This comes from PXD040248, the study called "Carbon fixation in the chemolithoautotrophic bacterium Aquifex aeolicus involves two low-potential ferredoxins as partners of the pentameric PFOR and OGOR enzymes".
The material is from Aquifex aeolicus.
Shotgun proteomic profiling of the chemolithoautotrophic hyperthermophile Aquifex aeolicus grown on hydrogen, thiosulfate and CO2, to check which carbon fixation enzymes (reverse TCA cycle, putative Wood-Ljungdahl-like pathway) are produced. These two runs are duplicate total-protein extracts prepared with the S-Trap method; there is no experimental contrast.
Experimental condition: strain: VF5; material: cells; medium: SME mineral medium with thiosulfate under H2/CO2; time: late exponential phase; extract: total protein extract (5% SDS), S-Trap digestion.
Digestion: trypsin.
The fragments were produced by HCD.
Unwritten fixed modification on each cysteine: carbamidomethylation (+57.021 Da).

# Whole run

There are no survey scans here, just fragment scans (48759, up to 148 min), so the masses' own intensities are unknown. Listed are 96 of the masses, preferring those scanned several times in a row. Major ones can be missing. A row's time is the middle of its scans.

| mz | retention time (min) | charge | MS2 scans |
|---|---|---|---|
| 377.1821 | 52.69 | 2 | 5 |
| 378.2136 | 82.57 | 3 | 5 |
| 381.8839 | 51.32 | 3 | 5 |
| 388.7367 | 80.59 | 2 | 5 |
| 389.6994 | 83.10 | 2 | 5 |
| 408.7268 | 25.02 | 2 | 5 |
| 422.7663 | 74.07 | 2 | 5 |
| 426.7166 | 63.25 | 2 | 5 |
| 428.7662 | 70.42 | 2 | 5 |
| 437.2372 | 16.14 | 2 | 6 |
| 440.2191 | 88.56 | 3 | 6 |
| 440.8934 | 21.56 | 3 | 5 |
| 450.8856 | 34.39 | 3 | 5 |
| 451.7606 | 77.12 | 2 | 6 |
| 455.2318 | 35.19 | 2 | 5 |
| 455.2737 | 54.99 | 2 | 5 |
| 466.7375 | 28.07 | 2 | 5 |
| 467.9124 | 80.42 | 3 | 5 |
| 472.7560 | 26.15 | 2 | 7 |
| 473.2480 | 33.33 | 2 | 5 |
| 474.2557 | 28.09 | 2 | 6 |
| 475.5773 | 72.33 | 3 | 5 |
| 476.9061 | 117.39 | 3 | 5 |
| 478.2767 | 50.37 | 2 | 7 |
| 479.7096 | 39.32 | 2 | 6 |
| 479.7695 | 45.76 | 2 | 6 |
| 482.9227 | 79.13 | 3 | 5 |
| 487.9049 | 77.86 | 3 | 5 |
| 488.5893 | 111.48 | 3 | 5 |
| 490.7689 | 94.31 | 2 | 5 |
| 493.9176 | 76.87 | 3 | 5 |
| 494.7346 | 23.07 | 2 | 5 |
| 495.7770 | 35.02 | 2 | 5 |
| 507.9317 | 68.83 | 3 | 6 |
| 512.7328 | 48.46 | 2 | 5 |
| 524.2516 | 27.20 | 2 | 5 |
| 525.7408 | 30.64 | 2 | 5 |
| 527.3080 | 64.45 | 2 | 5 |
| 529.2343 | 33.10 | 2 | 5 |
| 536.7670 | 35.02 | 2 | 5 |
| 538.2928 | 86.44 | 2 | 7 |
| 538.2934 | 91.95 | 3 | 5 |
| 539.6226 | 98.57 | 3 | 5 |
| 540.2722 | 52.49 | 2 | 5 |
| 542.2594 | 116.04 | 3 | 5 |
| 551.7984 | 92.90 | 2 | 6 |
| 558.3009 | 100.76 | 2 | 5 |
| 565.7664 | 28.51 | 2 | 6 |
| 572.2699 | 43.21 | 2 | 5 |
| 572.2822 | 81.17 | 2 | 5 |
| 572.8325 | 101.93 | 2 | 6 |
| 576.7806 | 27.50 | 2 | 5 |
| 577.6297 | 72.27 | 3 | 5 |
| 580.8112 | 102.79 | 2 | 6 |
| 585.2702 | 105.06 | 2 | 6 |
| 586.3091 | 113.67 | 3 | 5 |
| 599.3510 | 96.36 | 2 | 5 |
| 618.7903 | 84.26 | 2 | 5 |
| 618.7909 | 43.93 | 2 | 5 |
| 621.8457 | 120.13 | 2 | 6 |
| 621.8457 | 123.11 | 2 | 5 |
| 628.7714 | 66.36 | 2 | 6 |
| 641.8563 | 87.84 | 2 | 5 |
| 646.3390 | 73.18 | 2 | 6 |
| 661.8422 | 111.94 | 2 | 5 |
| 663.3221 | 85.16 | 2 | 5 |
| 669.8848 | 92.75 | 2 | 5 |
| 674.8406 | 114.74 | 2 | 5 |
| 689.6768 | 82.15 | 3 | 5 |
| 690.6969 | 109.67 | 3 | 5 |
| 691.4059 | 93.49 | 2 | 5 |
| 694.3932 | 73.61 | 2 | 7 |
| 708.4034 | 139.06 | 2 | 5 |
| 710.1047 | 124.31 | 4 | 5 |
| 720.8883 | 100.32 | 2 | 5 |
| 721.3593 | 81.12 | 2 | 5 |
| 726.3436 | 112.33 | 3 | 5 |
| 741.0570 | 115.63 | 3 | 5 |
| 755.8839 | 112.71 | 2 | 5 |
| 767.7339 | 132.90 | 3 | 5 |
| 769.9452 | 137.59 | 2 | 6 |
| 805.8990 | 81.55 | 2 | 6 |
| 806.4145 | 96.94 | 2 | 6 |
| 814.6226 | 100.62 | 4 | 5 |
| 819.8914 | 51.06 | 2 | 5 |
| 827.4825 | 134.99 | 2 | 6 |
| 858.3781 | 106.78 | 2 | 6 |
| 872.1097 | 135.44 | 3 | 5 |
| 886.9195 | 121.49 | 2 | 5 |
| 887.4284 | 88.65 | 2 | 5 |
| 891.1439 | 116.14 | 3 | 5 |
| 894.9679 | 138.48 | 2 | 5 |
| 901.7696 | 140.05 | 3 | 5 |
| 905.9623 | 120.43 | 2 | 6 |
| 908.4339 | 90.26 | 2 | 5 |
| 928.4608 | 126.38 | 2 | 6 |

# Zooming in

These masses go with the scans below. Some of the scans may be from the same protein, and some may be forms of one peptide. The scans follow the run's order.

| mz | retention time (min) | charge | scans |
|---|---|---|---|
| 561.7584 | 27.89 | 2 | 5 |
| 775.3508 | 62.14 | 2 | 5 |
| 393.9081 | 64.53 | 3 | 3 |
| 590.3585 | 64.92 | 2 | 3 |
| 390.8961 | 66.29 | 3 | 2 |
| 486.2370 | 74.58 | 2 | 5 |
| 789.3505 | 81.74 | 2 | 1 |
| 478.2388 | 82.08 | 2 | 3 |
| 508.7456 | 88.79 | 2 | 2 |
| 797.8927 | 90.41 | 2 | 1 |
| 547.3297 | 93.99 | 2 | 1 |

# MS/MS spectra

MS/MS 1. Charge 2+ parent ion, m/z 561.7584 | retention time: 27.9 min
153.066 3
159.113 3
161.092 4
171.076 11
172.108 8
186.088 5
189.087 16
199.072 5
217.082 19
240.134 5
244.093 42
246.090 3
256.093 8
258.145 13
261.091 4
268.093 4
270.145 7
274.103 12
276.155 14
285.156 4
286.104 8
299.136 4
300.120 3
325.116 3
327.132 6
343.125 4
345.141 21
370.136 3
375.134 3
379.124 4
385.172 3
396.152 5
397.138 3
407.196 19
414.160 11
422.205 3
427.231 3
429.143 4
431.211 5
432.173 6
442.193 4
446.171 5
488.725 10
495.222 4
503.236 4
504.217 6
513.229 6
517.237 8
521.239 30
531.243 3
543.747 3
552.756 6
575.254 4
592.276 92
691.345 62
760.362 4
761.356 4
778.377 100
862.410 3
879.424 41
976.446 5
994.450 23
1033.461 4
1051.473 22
Peak assignments:
276.155  y2 +EK
407.196  y3 +M
521.239  y4 +N
592.276  y5 +A
691.345  y6 +V
778.377  y7 +S
879.424  y8 +T
994.450  y9 +D
1051.473  y10 +G
244.093  b3 +AGD
345.141  b4 +T
432.173  b5 +S
531.243  b6 +V
258.145  y2-H2O
504.217  y4-NH3
575.254  y5-NH3
760.362  y7-H2O
761.356  y7-NH3
431.211  y8-H2O(2+)
976.446  y9-H2O
488.725  y9-H2O(2+)
1033.461  y10-H2O
517.237  y10-H2O(2+)
327.132  b4-H2O
414.160  b5-H2O
513.229  b6-H2O
552.756  precursor-H2O(2+)
161.092  int. TS-CO
171.076  int. TS-H2O
186.088  int. AN
189.087  int. TS
199.072  int. DT-H2O
217.082  int. DT
246.090  int. NM
256.093  int. GDT-H2O
261.091  int. ME
274.103  int. GDT
285.156  int. VAN
375.134  int. NME
446.171  int. ANME
Best candidate: AGDTSVANMEK
Match probability: 99%

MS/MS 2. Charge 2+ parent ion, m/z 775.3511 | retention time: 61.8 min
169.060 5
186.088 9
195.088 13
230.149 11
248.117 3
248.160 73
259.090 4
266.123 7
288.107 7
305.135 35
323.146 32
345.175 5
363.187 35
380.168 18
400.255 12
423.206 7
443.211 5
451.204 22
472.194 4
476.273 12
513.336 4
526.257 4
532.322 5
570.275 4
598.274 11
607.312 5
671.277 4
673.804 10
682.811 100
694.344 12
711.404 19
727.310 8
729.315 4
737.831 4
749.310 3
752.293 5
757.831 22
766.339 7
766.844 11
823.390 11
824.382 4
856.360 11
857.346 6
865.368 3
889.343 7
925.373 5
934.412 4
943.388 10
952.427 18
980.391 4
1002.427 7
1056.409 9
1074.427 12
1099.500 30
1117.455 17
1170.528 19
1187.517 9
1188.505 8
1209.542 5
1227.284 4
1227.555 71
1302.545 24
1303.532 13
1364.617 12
Peak assignments:
248.160  y2 +TK
363.187  y3 +D
476.273  y4 +I
607.312  y5 +M
694.344  y6 +S
823.390  y7 +E
952.427  y8 +E
1099.500  y9 +F
1170.528  y10 +A
1227.555  y11 +G
1364.617  y12 +H
682.811  y12(2+)
186.088  b2 +GQ
323.146  b3 +H
380.168  b4 +G
451.204  b5 +A
598.274  b6 +F
727.310  b7 +E
856.360  b8 +E
943.388  b9 +S
472.194  b9(2+)
1074.427  b10 +M
1187.517  b11 +I
1302.545  b12 +D
230.149  y2-H2O
345.175  y3-H2O
934.412  y8-H2O
1209.542  y11-H2O
673.804  y12-H2O(2+)
737.831  y13-H2O(2+)
169.060  b2-NH3
305.135  b3-H2O
925.373  b9-H2O
1056.409  b10-H2O
423.206  a5
570.275  a6
766.339  precursor-H2O(2+)
766.844  precursor-NH3(2+)
195.088  int. HG
266.123  int. QH
Best candidate: GQHGAFEESMIDTK
Match probability: 99%

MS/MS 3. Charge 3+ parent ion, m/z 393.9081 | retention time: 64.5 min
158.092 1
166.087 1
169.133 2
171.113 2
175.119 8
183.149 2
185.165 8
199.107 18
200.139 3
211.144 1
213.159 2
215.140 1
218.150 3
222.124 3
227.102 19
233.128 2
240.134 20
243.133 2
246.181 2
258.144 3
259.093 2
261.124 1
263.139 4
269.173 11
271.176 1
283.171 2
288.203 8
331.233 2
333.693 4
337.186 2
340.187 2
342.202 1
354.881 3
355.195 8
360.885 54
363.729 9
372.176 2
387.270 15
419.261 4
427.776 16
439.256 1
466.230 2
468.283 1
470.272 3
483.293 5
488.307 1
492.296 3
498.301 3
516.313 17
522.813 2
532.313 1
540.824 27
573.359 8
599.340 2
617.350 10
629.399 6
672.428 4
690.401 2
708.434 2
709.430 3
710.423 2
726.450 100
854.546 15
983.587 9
Peak assignments:
175.119  y1 +R
288.203  y2 +L
387.270  y3 +V
516.313  y4 +E
629.399  y5 +L
726.450  y6 +P
363.729  y6(2+)
854.546  y7 +K
427.776  y7(2+)
983.587  y8 +E
492.296  y8(2+)
540.824  y9(2+) +P
360.885  y9(3+)
158.092  y1-NH3
271.176  y2-NH3
498.301  y4-H2O
708.434  y6-H2O
709.430  y6-NH3
419.261  y7-NH3(2+)
483.293  y8-H2O(2+)
532.313  y9-NH3(2+)
169.133  a2
183.149  int. PL-CO
199.107  int. PE-CO
211.144  int. PL
215.140  int. LE-CO
227.102  int. PE
240.134  int. EK-H2O
243.133  int. LE
258.144  int. EK
337.186  int. PEK-H2O
340.187  int. PLE
355.195  int. PEK
439.256  int. PLEV
468.283  int. EKPL
Best candidate: VPEKPLEVLR
Match probability: 99%
Probably mixed in: LVELIAK [z=2] - b2 213.159, y2 218.150, y3 331.233, b3 342.202, y5 573.359, y6 672.428

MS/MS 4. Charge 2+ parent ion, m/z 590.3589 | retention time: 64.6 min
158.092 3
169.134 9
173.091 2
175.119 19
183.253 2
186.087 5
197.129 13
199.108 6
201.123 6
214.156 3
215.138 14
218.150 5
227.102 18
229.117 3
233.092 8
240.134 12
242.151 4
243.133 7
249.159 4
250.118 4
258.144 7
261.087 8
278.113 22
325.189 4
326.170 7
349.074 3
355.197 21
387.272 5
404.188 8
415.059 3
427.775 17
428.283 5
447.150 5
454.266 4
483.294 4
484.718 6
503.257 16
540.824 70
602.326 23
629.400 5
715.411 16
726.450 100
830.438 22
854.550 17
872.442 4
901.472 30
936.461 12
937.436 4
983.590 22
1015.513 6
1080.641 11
Same neutral mass as scan 3, at another charge and at about the same time. Shared peaks include scan 3's y1, y3, y5, y6, y7, y7(2+), y8 and y9(2+).
Peak assignments:
175.119  y1 +R
387.272  y3 +VL
629.400  y5 +LE
726.450  y6 +P
854.550  y7 +K
427.775  y7(2+)
983.590  y8 +E
1080.641  y9 +P
540.824  y9(2+)
197.129  b2 +VP
326.170  b3 +E
454.266  b4 +K
158.092  y1-NH3
483.294  y8-H2O(2+)
169.134  a2
199.108  int. PE-CO
201.123  int. EV-CO
215.138  int. LE-CO
227.102  int. PE
229.117  int. EV
240.134  int. EK-H2O
243.133  int. LE
258.144  int. EK
355.197  int. PEK
Best candidate: VPEKPLEVLR
Match probability: 99%
Probably mixed in: YNADLVVNDR [z=2] - b2 278.113, y3 404.188, y4 503.257, y5 602.326, y6 715.411, y7 830.438, y8 901.472, y9 1015.513

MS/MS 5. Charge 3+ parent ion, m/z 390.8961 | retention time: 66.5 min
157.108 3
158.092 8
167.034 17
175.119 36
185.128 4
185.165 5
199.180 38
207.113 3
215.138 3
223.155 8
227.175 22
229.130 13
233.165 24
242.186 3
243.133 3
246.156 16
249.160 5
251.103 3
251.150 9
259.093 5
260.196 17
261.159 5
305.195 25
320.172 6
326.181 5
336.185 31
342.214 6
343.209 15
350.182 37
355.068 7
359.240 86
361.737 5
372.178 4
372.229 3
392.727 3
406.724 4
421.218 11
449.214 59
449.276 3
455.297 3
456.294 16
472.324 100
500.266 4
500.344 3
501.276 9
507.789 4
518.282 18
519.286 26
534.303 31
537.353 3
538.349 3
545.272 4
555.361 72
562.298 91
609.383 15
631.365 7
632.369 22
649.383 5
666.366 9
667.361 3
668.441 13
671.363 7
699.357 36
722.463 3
Peak assignments: no ion series assigned
Best candidate: unidentified

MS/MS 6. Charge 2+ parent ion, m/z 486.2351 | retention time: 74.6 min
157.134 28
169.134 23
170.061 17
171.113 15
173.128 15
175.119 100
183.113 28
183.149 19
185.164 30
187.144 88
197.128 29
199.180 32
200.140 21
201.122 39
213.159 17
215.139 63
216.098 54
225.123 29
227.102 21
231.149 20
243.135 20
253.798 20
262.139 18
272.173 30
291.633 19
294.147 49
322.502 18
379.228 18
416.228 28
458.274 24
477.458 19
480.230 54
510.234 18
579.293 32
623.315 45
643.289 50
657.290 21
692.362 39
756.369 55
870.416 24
Peak assignments:
294.147  y2 +M[Oxidation]K
480.230  y3 +W
643.289  y4 +Y
756.369  y5 +L
870.416  y6 +N
216.098  b2 +TN
416.228  y3-CH4SO
579.293  y4-CH4SO
Best candidate: TNLYWM[Oxidation]K
Match probability: 99%

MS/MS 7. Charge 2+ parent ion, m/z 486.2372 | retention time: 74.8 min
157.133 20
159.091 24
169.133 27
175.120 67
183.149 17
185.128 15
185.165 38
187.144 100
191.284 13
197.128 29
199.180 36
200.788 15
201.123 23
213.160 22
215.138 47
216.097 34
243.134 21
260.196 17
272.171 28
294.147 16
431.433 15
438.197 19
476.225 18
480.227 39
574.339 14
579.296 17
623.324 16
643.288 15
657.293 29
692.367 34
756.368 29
The same precursor as scan 6 and at about the same time. Recurring here: that scan's b2, y2, y3, y4 and y5.
Peak assignments:
294.147  y2 +M[Oxidation]K
480.227  y3 +W
643.288  y4 +Y
756.368  y5 +L
216.097  b2 +TN
159.091  imm. W
Best candidate: TNLYWM[Oxidation]K
Match probability: 99%

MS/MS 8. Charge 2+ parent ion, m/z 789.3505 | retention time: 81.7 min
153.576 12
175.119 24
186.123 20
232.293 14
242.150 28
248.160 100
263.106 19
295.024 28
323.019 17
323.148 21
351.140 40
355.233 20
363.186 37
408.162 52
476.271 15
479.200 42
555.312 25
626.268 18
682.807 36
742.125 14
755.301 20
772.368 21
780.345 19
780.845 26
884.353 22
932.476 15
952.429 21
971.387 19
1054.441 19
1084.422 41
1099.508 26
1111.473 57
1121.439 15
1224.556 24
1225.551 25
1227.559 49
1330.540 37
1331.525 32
Against scan 2, this peptide measures about 28.00 Da heavier. The peaks in common include that scan's y2, y3, y4, y8, y9, y11 and y12(2+). Moved by the same mass: that scan's b3 to 351.140, b4 to 408.162, b5 to 479.200, b6 to 626.268, b7 to 755.301.
Peak assignments:
248.160  y2 +TK
363.186  y3 +D
476.271  y4 +I
952.429  y8
1099.508  y9 +F
1227.559  y11 +GA
682.807  y12(2+) +H
351.140  b3 +[Formyl]-GQH
408.162  b4 +G
479.200  b5 +A
626.268  b6 +F
755.301  b7 +E
884.353  b8 +E
971.387  b9 +S
1330.540  b12 +MID
1084.422  b10-H2O
323.148  a3
780.345  precursor-H2O(2+)
780.845  precursor-NH3(2+)
Best candidate: [Formyl]-GQHGAFEESMIDTK
Match probability: 85%

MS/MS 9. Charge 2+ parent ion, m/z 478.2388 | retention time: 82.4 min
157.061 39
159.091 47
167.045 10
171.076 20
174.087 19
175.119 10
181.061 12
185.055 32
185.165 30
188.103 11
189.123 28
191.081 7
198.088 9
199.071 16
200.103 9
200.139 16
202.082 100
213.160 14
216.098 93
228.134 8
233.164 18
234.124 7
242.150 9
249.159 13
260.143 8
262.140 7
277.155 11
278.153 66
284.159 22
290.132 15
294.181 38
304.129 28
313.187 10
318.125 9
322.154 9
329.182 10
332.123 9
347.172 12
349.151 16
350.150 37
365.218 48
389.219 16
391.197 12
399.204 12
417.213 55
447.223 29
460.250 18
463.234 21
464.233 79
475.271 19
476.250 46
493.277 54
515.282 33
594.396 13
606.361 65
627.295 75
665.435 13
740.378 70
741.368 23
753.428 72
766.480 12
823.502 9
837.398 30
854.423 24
Compared with scan 6, this peptide measures about 15.99 Da lighter. Recurring here: that scan's b2. Shifted by that mass: scan 6's y2 to 278.153, y3 to 464.233, y4 to 627.295, y5 to 740.378, y6 to 854.423.
Peak assignments:
278.153  y2 +MK
464.233  y3 +W
627.295  y4 +Y
740.378  y5 +L
854.423  y6 +N
216.098  b2 +TN
329.182  b3 +L
260.143  y2-H2O
837.398  y6-NH3
198.088  b2-H2O
199.071  b2-NH3
188.103  a2
391.197  int. NLY
463.234  int. LYW
159.091  imm. W
Best candidate: TNLYWMK
Match probability: 99%

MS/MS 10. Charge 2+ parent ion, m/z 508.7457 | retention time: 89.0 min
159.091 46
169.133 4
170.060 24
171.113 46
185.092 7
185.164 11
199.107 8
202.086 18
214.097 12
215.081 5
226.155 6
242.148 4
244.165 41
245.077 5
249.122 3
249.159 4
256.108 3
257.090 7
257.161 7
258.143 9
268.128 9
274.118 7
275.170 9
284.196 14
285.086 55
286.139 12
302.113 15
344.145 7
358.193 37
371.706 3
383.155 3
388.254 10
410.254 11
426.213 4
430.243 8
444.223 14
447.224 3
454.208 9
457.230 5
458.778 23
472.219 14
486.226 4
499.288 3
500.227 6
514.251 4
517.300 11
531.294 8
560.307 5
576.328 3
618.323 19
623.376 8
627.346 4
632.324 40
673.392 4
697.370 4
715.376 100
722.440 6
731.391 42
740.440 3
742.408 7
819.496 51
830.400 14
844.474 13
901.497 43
Peak assignments:
244.165  y2 +PK
430.243  y3 +W
531.294  y4 +T
618.323  y5 +S
715.376  y6 +P
358.193  y6(2+)
830.400  y7 +D
302.113  b2 +WD
226.155  y2-H2O
697.370  y6-H2O
274.118  a2
500.227  precursor-NH3(2+)
268.128  int. PST-H2O
286.139  int. PST
472.219  int. PSTW
159.091  imm. W
Best candidate: WDPSTWPK
Match probability: 99%
Probably mixed in: LGLVDELQK [z=2] - b2 171.113, y2 275.170, b3 284.196, y3 388.254, y4 517.300, y5 632.324, y6 731.391, y7 844.474, y8 901.497

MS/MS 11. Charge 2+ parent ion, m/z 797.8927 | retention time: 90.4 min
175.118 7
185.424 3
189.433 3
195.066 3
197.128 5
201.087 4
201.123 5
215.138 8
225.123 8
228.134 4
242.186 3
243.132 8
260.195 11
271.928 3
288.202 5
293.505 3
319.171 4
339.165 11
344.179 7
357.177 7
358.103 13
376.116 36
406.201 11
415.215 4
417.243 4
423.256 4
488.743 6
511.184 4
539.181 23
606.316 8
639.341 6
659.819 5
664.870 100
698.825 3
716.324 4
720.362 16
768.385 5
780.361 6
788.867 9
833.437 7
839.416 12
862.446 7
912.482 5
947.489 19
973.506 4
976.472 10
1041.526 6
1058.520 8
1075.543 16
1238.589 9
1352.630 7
Peak assignments:
175.118  y1 +R
319.171  y3 +SG
406.201  y4 +S
606.316  y6 +SI
720.362  y7 +N
833.437  y8 +L
947.489  y9 +N
1075.543  y10 +Q
1238.589  y11 +Y
1352.630  y12 +N
243.132  b2 +EL
357.177  b3 +N
1058.520  y10-NH3
225.123  b2-H2O
339.165  b3-H2O
215.138  a2
Best candidate: ELNYQNLNSISSGR
Match probability: 99%

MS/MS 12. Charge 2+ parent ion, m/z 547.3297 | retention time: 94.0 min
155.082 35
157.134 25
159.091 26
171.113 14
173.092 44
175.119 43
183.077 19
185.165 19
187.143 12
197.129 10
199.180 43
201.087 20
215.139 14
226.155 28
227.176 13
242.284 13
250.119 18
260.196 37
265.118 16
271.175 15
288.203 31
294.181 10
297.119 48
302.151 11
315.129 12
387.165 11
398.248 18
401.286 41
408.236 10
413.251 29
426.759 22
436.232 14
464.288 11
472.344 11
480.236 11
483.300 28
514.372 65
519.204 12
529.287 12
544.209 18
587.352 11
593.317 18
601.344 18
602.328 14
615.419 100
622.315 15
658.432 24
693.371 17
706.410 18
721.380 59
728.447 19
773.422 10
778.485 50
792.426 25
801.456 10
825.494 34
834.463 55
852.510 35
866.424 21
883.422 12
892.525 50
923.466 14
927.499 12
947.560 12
Peak assignments:
260.196  y2 +IK
472.344  y4 +VI
658.432  y5 +W
398.248  y6(2+) +H
852.510  y7 +G
426.759  y7(2+)
483.300  y8(2+) +L
436.232  b5
622.315  b6 +W
721.380  b7 +V
834.463  b8 +I
947.560  b9 +I
408.236  a5
480.236  int. GHWV
159.091  imm. W
Best candidate: GALGHWVIIK
Match probability: 99%
Probably mixed in: EANYTLILR [z=2] - y1 175.119, b2 201.087, y2 288.203, b3 315.129, y3 401.286, y4 514.372, y5 615.419, y6 778.485, y7 892.525

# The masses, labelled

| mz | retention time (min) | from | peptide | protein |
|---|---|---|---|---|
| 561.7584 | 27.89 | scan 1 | AGDTSVANMEK | mbhL1 |
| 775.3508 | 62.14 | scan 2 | GQHGAFEESMIDTK | mbhL1 |
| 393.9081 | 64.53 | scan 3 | VPEKPLEVLR | mbhL1 |
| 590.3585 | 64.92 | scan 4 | VPEKPLEVLR | mbhL1 |
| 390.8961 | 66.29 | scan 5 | no label | - |
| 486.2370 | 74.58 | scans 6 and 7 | TNLYWM[Oxidation]K | mbhL1 |
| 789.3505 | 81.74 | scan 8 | [Formyl]-GQHGAFEESMIDTK | mbhL1 |
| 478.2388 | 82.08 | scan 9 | TNLYWMK | mbhL1 |
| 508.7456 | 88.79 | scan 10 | WDPSTWPK | mbhL1 |
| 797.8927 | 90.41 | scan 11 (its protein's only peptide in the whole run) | ELNYQNLNSISSGR | aq_1502 (rests on one peptide) |
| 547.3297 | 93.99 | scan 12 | GALGHWVIIK | mbhL1 |

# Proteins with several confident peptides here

- Scans 1, 2, 3, 4, 6, 7, 8, 9, 10 and 12: 6 peptides of Hydrogenase large subunit (mbhL1, O66895). These scans cover residues 496-502, 510-528, 541-550, 574-587 and 590-599 of its 633 residues.